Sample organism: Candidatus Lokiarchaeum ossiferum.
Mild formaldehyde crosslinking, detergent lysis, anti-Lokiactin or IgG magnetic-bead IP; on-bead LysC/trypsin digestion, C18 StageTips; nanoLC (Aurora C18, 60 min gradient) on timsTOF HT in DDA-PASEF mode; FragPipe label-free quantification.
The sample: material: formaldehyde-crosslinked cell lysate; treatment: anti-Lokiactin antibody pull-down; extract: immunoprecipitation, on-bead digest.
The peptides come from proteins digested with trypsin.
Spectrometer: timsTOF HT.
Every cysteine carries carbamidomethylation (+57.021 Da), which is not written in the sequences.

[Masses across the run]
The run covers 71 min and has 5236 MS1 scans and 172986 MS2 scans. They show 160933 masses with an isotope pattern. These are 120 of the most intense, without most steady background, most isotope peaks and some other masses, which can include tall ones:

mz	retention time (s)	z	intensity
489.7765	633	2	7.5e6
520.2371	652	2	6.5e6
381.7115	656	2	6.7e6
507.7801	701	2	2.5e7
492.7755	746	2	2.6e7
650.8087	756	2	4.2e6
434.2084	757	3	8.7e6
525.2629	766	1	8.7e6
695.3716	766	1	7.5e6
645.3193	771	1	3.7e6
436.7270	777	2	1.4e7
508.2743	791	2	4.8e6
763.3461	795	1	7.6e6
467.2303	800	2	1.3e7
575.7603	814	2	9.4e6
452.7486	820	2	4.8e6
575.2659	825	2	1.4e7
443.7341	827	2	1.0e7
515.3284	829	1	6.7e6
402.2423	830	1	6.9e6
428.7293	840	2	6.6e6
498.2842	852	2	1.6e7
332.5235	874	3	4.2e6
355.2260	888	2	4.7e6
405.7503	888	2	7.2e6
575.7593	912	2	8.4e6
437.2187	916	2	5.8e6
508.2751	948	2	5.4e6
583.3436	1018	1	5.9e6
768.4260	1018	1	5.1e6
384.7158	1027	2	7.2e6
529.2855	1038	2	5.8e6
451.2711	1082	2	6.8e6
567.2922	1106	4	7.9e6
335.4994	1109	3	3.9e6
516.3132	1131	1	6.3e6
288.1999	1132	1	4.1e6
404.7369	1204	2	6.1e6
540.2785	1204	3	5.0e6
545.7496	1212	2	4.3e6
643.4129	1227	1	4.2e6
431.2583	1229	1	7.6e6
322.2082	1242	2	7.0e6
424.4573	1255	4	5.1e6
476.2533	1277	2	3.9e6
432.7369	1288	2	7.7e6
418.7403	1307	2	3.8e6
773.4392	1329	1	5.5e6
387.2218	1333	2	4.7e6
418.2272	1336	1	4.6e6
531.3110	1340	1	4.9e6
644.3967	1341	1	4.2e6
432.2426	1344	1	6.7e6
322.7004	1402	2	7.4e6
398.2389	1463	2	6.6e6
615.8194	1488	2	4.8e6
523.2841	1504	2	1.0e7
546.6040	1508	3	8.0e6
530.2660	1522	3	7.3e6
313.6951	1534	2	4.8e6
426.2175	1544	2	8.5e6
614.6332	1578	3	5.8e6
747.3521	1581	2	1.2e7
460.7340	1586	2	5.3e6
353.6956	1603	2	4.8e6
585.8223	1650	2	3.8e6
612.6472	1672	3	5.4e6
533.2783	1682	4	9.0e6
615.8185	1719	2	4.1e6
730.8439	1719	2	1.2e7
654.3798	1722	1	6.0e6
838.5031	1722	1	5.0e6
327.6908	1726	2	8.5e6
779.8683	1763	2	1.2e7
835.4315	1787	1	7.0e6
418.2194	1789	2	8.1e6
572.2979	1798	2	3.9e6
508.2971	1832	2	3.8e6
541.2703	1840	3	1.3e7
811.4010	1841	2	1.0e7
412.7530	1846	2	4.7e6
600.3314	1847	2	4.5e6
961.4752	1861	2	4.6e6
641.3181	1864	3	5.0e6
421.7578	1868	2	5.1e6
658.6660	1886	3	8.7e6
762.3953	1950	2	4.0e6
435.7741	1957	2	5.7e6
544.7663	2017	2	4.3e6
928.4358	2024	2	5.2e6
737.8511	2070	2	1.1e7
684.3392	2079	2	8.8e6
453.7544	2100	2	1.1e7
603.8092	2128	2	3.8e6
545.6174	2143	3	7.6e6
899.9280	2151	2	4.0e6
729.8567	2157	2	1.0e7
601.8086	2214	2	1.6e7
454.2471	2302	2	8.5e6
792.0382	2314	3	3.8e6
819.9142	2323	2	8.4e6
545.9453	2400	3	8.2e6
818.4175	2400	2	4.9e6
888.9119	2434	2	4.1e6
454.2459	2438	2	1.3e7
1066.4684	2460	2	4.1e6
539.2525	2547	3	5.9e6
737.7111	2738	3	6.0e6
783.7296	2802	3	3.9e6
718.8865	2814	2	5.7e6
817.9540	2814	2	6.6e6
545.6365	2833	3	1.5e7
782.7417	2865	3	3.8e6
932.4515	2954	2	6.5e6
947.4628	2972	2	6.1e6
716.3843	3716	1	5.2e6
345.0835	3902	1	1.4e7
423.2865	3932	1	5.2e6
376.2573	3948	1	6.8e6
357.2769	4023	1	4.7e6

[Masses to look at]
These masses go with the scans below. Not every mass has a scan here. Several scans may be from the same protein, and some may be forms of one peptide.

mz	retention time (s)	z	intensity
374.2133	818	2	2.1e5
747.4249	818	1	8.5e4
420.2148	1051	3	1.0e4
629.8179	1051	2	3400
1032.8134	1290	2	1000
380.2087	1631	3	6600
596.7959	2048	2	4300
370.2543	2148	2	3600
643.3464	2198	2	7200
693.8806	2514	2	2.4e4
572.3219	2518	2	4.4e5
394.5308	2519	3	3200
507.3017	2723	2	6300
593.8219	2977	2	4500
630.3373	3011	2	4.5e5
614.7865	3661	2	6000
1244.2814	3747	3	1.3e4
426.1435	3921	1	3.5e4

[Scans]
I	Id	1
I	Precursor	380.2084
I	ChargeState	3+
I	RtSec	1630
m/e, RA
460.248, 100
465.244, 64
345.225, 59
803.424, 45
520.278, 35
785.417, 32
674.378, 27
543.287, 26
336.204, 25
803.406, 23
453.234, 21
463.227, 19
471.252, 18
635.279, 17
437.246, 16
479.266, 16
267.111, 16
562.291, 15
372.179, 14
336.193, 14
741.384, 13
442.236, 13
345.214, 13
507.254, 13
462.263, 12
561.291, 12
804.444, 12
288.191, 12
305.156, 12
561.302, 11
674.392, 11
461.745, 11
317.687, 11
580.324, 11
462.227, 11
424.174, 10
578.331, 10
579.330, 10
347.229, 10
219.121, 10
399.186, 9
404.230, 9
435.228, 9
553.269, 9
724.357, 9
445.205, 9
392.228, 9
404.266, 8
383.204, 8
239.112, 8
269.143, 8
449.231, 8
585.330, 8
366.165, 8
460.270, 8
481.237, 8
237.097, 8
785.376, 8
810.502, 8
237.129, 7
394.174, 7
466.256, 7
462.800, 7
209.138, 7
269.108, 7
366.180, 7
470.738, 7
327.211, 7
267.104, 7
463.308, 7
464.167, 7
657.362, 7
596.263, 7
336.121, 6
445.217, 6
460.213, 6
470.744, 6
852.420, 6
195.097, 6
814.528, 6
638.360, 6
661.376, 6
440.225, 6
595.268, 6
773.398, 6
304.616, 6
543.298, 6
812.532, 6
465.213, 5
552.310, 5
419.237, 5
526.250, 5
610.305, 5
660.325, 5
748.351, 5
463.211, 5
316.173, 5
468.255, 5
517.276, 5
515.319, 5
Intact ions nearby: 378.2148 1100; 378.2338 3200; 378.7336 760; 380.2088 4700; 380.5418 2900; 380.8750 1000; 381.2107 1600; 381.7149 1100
Leading candidate: VVHELTDGIR
Est. probability: 99%
From: Dihydrolipoyl dehydrogenase (NEF87_001197, A0ABY6HN38)
Assigned peaks:
- 327.21: y(3)-H2O+
- 336.20: b(3)+
- 345.23: y(3)+
- 437.25: a(4)+
- 442.24: y(4)-H2O+
- 460.25: y(4)+
- 461.75: y(8)-H2O++
- 462.23: y(8)-NH3++
- 465.24: b(4)+
- 470.74: y(8)++
- 481.24: int. HELT
- 520.28: y(9)++
- 543.29: y(5)-H2O+
- 561.30: y(5)+
- 578.33: b(5)+
- 657.36: y(6)-NH3+
- 661.38: b(6)-H2O+
- 674.38: y(6)+
- 785.42: y(7)-H2O+
- 803.42: y(7)+

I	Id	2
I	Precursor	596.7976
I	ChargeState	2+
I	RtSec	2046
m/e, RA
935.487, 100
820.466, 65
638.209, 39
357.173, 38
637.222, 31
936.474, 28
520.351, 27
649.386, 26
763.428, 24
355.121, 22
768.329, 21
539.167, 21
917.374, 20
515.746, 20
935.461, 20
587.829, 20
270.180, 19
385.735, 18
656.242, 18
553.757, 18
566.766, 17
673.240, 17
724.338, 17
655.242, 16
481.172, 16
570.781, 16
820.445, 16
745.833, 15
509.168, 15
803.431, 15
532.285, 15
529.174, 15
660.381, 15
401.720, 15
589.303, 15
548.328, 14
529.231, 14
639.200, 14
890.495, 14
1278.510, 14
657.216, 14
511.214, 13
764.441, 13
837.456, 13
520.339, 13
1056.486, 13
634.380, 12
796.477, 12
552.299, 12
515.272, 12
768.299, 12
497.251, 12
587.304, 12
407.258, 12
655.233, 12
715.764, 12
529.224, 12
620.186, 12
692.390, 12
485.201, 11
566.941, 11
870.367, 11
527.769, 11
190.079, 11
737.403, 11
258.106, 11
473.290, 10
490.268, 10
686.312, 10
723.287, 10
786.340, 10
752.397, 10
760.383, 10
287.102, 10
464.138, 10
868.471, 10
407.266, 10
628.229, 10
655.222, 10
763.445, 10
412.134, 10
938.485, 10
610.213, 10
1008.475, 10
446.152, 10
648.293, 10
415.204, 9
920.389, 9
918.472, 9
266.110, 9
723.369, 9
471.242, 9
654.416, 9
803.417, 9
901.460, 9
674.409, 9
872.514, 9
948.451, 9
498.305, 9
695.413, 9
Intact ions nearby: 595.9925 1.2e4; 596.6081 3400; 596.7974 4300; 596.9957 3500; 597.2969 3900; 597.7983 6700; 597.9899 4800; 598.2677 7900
Leading candidate: EQDGNEIFIK
Est. probability: 99%
From: Dihydrolipoyl dehydrogenase (NEF87_001197, A0ABY6HN38)
Assigned peaks:
- 258.11: b(2)+
- 355.12: b(3)-H2O+
- 401.72: y(7)-H2O++
- 407.27: y(3)+
- 520.35: y(4)+
- 649.39: y(5)+
- 655.23: b(6)-H2O+
- 673.24: b(6)+
- 763.43: y(6)+
- 768.33: b(7)-H2O+
- 786.34: b(7)+
- 803.43: y(7)-NH3+
- 820.47: y(7)+
- 918.47: y(8)-NH3+
- 935.49: y(8)+

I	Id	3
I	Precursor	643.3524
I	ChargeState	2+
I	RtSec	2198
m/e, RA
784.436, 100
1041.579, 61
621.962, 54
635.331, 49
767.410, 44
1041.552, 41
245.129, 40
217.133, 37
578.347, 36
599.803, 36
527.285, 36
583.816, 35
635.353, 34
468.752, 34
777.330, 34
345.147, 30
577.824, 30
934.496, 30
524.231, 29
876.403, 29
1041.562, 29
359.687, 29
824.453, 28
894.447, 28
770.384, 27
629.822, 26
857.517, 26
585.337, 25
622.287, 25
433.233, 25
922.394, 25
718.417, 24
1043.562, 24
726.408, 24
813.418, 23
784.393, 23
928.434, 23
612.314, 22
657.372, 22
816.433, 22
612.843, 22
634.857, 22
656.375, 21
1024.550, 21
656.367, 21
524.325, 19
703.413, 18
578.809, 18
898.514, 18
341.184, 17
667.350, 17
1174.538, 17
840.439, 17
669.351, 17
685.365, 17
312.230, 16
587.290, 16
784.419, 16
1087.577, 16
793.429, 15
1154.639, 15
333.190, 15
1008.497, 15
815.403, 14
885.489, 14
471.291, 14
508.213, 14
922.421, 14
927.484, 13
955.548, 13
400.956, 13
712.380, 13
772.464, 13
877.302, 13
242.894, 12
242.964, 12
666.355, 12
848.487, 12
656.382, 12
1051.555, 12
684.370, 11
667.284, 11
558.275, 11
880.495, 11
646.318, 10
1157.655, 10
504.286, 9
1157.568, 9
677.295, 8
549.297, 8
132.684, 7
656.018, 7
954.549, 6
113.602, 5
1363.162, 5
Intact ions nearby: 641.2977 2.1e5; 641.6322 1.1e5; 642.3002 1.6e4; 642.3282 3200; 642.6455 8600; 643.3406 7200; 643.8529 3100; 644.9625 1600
Leading candidate: MLSGIQANIPNK
Est. probability: 99%
From: N(4)-bis(Aminopropyl)spermidine synthase (NEF87_000160, A0ABY6HK21)
Assigned peaks:
- 217.13: a(2)+
- 245.13: b(2)+
- 341.18: y(3)-NH3+
- 471.29: y(4)+
- 577.82: y(11)++
- 585.34: y(5)+
- 612.31: b(6)-H2O+
- 656.38: y(6)+
- 767.41: y(7)-NH3+
- 784.44: y(7)+
- 815.40: b(8)+
- 880.50: y(8)-NH3+
- 954.55: y(9)+
- 1024.55: y(10)-NH3+
- 1041.56: y(10)+
- 1154.64: y(11)+

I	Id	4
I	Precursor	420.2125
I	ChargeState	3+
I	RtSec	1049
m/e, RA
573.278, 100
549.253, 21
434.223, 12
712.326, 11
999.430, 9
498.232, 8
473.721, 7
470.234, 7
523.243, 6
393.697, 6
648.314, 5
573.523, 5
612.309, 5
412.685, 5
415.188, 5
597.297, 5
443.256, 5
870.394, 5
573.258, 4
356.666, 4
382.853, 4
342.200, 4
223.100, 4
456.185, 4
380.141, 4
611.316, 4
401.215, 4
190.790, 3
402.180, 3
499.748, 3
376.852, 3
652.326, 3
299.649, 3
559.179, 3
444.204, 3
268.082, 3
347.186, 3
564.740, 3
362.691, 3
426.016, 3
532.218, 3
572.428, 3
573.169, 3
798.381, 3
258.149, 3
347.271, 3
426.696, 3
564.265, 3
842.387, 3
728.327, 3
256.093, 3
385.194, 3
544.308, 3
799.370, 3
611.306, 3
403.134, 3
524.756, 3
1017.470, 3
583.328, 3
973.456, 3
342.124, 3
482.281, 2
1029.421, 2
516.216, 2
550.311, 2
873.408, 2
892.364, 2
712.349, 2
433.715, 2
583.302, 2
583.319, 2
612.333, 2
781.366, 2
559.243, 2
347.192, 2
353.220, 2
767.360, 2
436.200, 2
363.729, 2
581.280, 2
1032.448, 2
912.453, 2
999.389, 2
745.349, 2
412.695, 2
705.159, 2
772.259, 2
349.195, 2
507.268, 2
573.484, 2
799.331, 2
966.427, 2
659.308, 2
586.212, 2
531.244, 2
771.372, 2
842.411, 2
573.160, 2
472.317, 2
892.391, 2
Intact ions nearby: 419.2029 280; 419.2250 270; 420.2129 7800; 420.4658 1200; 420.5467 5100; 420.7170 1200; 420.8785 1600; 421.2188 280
Leading candidate: IPRDEVDSAEK
Est. probability: 99%
From: Dihydrolipoyl dehydrogenase (NEF87_001197, A0ABY6HN38)
Assigned peaks:
- 258.15: y(2)-H2O+
- 347.19: b(6)-NH3++
- 347.19: y(3)+
- 434.22: y(4)+
- 482.28: b(4)+
- 498.23: int. PRDE
- 524.76: y(9)++
- 531.24: y(5)-H2O+
- 532.22: y(5)-NH3+
- 549.25: y(5)+
- 564.27: y(10)-H2O++
- 573.28: y(10)++
- 583.32: a(5)+
- 597.30: int. PRDEV
- 611.32: b(5)+
- 648.31: y(6)+
- 712.33: int. PRDEVD
- 892.39: y(8)+
- 912.45: b(8)+

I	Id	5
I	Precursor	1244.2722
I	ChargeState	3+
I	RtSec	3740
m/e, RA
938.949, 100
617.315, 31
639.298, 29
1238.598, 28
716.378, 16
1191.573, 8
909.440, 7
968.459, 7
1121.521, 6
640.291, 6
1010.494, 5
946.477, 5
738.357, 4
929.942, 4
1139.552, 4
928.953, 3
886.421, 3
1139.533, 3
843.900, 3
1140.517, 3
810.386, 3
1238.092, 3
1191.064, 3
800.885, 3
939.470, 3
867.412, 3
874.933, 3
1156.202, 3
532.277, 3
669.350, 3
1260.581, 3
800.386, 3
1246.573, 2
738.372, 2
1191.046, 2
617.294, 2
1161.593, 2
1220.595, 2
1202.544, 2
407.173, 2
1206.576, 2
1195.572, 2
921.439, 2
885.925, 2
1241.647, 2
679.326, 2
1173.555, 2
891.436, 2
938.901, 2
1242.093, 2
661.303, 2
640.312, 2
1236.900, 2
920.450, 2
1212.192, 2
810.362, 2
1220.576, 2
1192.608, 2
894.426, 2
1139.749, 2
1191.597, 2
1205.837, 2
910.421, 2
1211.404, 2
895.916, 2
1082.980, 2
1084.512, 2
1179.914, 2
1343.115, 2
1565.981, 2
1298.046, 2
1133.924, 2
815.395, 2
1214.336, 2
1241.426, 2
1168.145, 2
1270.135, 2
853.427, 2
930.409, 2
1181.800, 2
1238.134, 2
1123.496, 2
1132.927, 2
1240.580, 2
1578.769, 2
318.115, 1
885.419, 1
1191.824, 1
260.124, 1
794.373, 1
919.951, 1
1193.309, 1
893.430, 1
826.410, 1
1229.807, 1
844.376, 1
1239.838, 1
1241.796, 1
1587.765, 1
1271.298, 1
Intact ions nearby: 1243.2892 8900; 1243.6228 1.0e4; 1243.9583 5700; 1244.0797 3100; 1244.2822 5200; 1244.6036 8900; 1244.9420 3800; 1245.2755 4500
Leading candidate: GALEGKSLCFLGDDDFTSLSVVNLYEGIIPEDQK picked at isotope +1
Est. probability: 15%
Close rivals: GALEGKSLCFLGDDDFTSLSVVN[Deamidated]LYEGIIPEDQK, probability 10%
Either deamidation, or the instrument picked a heavier isotope.
From: N(4)-bis(Aminopropyl)spermidine synthase (NEF87_000160, A0ABY6HK21), if the peptide is right
Assigned peaks for the first candidate:
- 260.12: y(4)++
- 617.32: b(12)++
- 1191.60: y(10)+
- 1192.61: y(10)+ isotope
- 1240.58: y(22)-NH3++
- 1270.14: b(24)++
- 1343.12: b(25)-NH3++
- 1578.77: y(28)-H2O++
- 1587.77: y(28)++

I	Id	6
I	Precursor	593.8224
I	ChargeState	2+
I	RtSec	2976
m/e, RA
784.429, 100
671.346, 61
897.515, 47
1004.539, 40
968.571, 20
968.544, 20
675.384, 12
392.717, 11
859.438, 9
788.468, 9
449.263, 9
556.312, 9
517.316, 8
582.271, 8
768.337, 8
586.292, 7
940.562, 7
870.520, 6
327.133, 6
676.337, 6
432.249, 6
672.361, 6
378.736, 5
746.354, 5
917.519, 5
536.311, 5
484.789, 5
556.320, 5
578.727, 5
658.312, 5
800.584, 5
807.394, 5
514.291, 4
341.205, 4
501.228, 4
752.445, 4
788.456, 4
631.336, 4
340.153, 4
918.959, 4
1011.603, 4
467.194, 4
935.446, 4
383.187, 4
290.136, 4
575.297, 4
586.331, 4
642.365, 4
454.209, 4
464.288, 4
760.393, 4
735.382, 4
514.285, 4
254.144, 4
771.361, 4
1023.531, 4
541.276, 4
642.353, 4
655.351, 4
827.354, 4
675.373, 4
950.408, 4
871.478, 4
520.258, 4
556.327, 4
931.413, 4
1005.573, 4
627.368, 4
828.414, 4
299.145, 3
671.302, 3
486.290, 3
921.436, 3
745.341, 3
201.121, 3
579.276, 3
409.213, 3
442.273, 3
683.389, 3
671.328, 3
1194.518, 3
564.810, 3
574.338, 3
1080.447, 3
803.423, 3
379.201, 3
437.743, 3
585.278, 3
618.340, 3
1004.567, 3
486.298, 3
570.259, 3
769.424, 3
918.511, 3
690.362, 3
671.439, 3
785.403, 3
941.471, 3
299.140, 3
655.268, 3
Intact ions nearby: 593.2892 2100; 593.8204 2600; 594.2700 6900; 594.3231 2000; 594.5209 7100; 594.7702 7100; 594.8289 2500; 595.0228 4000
Leading candidate: [Carbamyl]-RLTAADIIAAE
Est. probability: 45%
From: Transcription factor CBF/NF-Y/archaeal histone domain-containing protein (NEF87_002845, A0ABY6HSR9), if the peptide is right
Assigned peaks:
- 290.14: y(3)+
- 392.72: b(7)++
- 449.26: b(8)++
- 484.79: b(9)++
- 556.32: b(5)+
- 631.34: y(6)+
- 671.35: b(6)+
- 784.43: b(7)+
- 897.52: b(8)+
- 940.56: a(9)+
- 968.54: b(9)+

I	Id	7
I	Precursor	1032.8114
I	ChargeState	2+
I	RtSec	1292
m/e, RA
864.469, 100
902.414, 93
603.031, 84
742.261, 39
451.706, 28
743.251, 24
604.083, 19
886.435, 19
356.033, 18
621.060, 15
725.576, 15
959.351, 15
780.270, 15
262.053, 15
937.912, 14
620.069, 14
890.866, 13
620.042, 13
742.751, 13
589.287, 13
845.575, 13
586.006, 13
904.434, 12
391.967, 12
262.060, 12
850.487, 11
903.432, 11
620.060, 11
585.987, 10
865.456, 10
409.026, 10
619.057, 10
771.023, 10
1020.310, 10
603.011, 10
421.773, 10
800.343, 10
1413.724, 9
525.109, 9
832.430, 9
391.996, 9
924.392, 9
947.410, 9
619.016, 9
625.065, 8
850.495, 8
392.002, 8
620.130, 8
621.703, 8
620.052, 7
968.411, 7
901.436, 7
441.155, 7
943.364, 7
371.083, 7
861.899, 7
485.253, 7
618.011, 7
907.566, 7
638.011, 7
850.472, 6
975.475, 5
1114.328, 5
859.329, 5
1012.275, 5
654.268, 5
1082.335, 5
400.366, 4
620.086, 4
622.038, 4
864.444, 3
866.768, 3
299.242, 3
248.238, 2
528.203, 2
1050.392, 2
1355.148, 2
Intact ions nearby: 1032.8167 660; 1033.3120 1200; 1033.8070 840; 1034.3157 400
Leading candidate: not identified

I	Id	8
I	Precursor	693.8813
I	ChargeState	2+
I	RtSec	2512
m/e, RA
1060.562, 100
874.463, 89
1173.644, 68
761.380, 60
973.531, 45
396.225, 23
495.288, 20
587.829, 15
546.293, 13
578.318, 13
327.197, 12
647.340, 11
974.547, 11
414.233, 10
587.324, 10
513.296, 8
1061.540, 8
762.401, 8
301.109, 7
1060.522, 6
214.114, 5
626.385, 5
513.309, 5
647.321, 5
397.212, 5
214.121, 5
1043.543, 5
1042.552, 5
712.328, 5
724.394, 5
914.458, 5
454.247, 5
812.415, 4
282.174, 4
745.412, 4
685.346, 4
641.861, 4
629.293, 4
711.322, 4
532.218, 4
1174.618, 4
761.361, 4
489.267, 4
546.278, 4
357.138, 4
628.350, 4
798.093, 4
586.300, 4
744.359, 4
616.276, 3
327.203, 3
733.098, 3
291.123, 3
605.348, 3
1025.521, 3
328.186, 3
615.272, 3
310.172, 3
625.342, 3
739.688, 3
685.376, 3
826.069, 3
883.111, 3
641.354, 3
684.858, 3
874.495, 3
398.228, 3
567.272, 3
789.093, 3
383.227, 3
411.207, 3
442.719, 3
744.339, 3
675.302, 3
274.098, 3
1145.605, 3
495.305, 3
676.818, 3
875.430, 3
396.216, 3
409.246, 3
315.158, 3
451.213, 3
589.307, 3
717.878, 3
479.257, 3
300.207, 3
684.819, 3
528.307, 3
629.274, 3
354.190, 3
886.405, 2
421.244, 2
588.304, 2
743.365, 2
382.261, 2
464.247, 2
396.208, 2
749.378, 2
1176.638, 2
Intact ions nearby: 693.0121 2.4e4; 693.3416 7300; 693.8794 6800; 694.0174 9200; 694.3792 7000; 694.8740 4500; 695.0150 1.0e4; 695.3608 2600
Leading candidate: NVLSVINTGDQVK
Est. probability: 99%
From: Dihydrolipoyl dehydrogenase (NEF87_001197, A0ABY6HN38)
Assigned peaks:
- 214.12: b(2)+
- 310.17: b(3)-NH3+
- 327.20: b(3)+
- 396.23: b(4)-H2O+
- 397.21: b(4)-NH3+
- 414.23: b(4)+
- 489.27: y(4)+
- 495.29: b(5)-H2O+
- 513.31: b(5)+
- 546.29: y(5)+
- 578.32: y(11)-H2O++
- 587.32: y(11)++
- 626.39: b(6)+
- 628.35: y(12)-NH3++
- 647.34: y(6)+
- 685.38: precursor-NH3++
- 743.37: y(7)-H2O+
- 744.36: y(7)-NH3+
- 761.38: y(7)+
- 874.46: y(8)+
- 973.53: y(9)+
- 1042.55: y(10)-H2O+
- 1043.54: y(10)-NH3+
- 1060.56: y(10)+
- 1173.64: y(11)+

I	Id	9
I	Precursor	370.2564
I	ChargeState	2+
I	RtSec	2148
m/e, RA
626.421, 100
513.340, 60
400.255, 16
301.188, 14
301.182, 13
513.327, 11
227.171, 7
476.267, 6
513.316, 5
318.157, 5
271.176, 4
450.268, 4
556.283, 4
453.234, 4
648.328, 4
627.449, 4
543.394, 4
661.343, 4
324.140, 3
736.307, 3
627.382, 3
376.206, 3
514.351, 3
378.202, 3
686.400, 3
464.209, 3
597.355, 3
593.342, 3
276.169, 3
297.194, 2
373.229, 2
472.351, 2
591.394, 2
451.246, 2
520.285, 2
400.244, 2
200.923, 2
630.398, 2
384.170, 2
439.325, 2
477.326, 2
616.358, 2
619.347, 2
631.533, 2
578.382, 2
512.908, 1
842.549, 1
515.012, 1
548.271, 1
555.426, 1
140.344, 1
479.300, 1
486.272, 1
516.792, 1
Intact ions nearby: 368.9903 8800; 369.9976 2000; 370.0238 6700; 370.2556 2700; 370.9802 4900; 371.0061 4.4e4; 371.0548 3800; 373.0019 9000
Leading candidate: ILLVGPK
Est. probability: 98%
From: UBC core domain-containing protein (NEF87_002994, A0ABY6HW80)
Assigned peaks:
- 227.17: b(2)+
- 301.19: y(3)+
- 400.26: y(4)+
- 439.33: b(4)+
- 513.34: y(5)+
- 626.42: y(6)+

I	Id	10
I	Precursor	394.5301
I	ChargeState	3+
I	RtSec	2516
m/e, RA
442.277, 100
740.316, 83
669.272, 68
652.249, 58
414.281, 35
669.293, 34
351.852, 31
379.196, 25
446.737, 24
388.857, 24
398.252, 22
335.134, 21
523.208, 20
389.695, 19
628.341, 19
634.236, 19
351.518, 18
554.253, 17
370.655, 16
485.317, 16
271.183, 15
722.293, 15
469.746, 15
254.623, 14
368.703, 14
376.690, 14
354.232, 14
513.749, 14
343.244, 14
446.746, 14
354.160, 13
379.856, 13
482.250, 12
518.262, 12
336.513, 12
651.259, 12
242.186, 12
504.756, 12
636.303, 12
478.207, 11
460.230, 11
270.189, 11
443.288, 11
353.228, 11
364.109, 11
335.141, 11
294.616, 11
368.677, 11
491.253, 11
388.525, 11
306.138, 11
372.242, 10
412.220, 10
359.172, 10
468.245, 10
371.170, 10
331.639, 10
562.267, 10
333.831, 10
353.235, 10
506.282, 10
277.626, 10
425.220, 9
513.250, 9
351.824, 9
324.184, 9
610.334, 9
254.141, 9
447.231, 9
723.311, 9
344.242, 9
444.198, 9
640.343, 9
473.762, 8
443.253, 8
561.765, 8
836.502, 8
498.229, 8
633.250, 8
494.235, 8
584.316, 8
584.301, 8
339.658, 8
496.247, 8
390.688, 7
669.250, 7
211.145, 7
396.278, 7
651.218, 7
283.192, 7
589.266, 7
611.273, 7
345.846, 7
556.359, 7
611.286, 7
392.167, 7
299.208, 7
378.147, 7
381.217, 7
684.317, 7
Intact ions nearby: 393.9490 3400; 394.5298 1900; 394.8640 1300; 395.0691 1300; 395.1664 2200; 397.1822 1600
Leading candidate: none found

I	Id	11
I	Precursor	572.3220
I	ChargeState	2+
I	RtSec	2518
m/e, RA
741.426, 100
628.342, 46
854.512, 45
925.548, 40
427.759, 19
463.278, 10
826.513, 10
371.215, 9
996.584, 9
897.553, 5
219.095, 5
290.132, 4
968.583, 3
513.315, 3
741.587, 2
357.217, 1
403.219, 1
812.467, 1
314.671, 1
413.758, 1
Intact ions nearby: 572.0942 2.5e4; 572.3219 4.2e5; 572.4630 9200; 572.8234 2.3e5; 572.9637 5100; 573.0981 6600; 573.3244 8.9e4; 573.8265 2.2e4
Leading candidate: RLTAADIIAAE
Est. probability: 99%
From: Transcription factor CBF/NF-Y/archaeal histone domain-containing protein (NEF87_002845, A0ABY6HSR9)
Assigned peaks:
- 219.10: y(2)+
- 290.13: y(3)+
- 314.67: b(6)++
- 371.22: b(7)++
- 403.22: y(4)+
- 427.76: b(8)++
- 463.28: b(9)++
- 513.32: b(5)+
- 628.34: b(6)+
- 741.43: b(7)+
- 826.51: a(8)+
- 854.51: b(8)+
- 897.55: a(9)+
- 925.55: b(9)+
- 968.58: a(10)+
- 996.58: b(10)+

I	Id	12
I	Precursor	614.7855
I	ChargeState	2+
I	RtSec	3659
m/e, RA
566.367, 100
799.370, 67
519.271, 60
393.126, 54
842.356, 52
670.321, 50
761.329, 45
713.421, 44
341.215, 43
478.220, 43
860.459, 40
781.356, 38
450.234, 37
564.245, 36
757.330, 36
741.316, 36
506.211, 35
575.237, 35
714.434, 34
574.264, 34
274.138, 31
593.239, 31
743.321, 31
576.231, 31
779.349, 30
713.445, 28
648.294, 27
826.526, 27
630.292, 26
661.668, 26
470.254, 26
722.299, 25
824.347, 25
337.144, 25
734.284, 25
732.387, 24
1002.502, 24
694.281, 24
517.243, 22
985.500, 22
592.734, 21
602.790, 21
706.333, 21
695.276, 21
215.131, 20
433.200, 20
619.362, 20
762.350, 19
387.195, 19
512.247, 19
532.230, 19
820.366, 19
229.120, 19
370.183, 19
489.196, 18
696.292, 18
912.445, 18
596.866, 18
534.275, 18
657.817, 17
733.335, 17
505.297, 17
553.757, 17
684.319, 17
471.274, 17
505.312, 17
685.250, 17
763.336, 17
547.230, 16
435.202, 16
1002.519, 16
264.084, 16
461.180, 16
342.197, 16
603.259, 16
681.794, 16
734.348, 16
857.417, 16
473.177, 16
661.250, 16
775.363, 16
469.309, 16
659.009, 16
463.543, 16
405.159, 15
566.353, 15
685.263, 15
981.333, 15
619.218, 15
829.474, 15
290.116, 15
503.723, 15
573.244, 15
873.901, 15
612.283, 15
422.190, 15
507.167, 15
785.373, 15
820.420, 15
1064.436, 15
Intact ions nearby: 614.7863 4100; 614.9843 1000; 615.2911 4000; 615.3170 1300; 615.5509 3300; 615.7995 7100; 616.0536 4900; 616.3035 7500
Leading candidate: SVSLTCMINGF
Est. probability: 99%
Assigned peaks:
- 274.14: b(3)+
- 337.14: y(3)+
- 433.20: y(4)-NH3+
- 450.23: y(4)+
- 470.25: b(5)-H2O+
- 564.25: y(5)-NH3+
- 630.29: b(6)-H2O+
- 648.29: b(6)+
- 741.32: y(6)+
- 761.33: b(7)-H2O+
- 779.35: b(7)+
- 824.35: y(7)-H2O+
- 842.36: y(7)+

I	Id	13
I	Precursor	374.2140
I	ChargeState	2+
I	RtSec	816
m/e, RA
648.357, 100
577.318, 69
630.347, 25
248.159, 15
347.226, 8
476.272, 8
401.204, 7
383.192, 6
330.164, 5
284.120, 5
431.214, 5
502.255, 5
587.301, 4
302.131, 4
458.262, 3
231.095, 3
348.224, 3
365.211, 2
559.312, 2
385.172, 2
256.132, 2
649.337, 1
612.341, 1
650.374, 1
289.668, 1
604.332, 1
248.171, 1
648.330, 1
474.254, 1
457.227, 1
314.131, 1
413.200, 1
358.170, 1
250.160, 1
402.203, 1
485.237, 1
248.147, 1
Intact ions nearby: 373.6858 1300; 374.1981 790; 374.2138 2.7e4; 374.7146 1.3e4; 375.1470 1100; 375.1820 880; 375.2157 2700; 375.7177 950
Leading candidate: VATEVTK
Est. probability: 99%
From: Transcription factor CBF/NF-Y/archaeal histone domain-containing protein (NEF87_002845, A0ABY6HSR9)
Assigned peaks:
- 248.16: y(2)+
- 330.16: int. TEV
- 347.23: y(3)+
- 365.21: precursor-H2O++
- 383.19: b(4)-H2O+
- 401.20: b(4)+
- 431.21: int. TEVT
- 458.26: y(4)-H2O+
- 476.27: y(4)+
- 559.31: y(5)-H2O+
- 577.32: y(5)+
- 630.35: y(6)-H2O+
- 648.36: y(6)+

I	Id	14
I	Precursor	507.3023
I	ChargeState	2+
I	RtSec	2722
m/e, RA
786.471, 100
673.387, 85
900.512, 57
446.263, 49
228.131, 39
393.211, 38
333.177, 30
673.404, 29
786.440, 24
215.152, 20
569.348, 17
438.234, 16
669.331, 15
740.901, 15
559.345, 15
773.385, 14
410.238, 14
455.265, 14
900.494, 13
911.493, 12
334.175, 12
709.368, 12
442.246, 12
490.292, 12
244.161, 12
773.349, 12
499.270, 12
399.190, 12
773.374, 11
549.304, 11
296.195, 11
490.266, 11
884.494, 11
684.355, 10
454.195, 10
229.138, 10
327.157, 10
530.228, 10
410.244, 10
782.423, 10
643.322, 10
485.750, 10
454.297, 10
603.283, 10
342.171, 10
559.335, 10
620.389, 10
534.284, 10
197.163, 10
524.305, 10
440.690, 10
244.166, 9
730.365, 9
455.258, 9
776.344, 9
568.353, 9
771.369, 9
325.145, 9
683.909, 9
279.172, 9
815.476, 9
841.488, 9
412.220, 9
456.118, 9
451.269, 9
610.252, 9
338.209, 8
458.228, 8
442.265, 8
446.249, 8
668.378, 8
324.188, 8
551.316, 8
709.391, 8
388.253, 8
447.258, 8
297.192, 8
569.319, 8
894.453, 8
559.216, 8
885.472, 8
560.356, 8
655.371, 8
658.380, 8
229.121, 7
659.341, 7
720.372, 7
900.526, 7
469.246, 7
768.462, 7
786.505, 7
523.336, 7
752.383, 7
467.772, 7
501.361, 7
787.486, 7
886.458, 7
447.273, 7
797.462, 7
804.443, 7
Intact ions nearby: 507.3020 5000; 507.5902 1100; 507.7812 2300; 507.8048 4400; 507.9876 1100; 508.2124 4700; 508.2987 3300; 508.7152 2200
Leading candidate: LNINILEGK
Est. probability: 99%
From: Dihydrolipoyl dehydrogenase (NEF87_001197, A0ABY6HN38)
Assigned peaks:
- 228.13: b(2)+
- 324.19: b(3)-NH3+
- 333.18: y(3)+
- 438.23: b(4)-NH3+
- 442.25: y(8)-NH3++
- 446.26: y(4)+
- 455.26: b(4)+
- 551.32: b(5)-NH3+
- 559.35: y(5)+
- 568.35: b(5)+
- 655.37: y(6)-H2O+
- 673.39: y(6)+
- 768.46: y(7)-H2O+
- 786.47: y(7)+
- 900.51: y(8)+

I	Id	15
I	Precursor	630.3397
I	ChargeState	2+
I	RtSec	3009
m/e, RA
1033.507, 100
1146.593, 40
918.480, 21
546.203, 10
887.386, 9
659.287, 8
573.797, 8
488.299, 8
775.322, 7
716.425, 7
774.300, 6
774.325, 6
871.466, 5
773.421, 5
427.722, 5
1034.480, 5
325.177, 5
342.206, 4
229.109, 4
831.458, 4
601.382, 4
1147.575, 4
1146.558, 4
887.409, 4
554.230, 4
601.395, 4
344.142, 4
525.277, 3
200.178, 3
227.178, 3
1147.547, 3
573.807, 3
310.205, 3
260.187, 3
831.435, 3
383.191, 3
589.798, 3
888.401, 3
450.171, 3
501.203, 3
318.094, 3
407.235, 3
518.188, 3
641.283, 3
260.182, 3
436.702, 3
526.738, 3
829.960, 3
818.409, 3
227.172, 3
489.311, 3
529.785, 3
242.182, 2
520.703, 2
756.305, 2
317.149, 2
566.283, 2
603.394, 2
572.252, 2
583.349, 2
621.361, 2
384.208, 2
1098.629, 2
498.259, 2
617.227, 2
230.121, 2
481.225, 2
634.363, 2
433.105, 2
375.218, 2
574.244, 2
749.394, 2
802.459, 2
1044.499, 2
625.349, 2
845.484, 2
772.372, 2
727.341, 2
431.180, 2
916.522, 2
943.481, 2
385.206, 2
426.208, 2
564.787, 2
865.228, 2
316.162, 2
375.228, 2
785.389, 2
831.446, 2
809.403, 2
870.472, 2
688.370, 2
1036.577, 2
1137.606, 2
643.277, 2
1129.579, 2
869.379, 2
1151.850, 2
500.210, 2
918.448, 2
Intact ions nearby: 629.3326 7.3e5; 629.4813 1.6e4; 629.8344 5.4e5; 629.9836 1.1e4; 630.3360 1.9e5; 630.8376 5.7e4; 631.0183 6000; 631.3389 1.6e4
Leading candidate: ILDSDDLLDIK
Est. probability: 99%
From: Dihydrolipoyl dehydrogenase (NEF87_001197, A0ABY6HN38)
Assigned peaks:
- 227.18: b(2)+
- 318.09: int. DSD
- 342.21: b(3)+
- 375.23: y(3)+
- 431.18: int. LDSD
- 488.30: y(4)+
- 564.79: y(10)-H2O++
- 573.80: y(10)++
- 601.40: y(5)+
- 641.28: b(6)-H2O+
- 659.29: b(6)+
- 716.43: y(6)+
- 772.37: b(7)+
- 831.45: y(7)+
- 918.48: y(8)+
- 1033.51: y(9)+
- 1129.58: y(10)-NH3+
- 1146.59: y(10)+

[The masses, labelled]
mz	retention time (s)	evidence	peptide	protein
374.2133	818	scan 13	VATEVTK	Transcription factor CBF/NF-Y/archaeal histone domain-containing protein (A0ABY6HSR9)
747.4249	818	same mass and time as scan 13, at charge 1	VATEVTK	Transcription factor CBF/NF-Y/archaeal histone domain-containing protein (A0ABY6HSR9)
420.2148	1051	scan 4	IPRDEVDSAEK	Dihydrolipoyl dehydrogenase (A0ABY6HN38)
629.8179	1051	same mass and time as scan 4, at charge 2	IPRDEVDSAEK	Dihydrolipoyl dehydrogenase (A0ABY6HN38)
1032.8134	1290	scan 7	unknown	-
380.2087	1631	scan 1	VVHELTDGIR	Dihydrolipoyl dehydrogenase (A0ABY6HN38)
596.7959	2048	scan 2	EQDGNEIFIK	Dihydrolipoyl dehydrogenase (A0ABY6HN38)
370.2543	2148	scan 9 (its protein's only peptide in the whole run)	ILLVGPK	UBC core domain-containing protein (A0ABY6HW80) (rests on one peptide)
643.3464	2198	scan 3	MLSGIQANIPNK	N(4)-bis(Aminopropyl)spermidine synthase (A0ABY6HK21)
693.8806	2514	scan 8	NVLSVINTGDQVK	Dihydrolipoyl dehydrogenase (A0ABY6HN38)
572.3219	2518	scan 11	RLTAADIIAAE	Transcription factor CBF/NF-Y/archaeal histone domain-containing protein (A0ABY6HSR9)
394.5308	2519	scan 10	unknown	-
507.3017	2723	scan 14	LNINILEGK	Dihydrolipoyl dehydrogenase (A0ABY6HN38)
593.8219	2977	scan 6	[Carbamyl]-RLTAADIIAAE (only a guess)	Transcription factor CBF/NF-Y/archaeal histone domain-containing protein (A0ABY6HSR9), if the peptide is right
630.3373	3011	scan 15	ILDSDDLLDIK	Dihydrolipoyl dehydrogenase (A0ABY6HN38)
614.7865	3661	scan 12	SVSLTCMINGF	-
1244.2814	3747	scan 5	GALEGKSLCFLGDDDFTSLSVVNLYEGIIPEDQK picked at isotope +1 (only a guess)	N(4)-bis(Aminopropyl)spermidine synthase (A0ABY6HK21), if the peptide is right
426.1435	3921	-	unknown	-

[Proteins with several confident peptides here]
- Scans 1, 2, 4, 8, 14 and 15: 6 peptides of Dihydrolipoyl dehydrogenase (NEF87_001197, A0ABY6HN38). These scans cover residues 96-105, 137-146, 171-181, 242-263 and 271-281 of its 501 residues.
- Scans 11 and 13: 2 peptides of Transcription factor CBF/NF-Y/archaeal histone domain-containing protein (NEF87_002845, A0ABY6HSR9). These scans cover residues 59-65 and 78-88 of its 88 residues. Scan 6 may belong here too.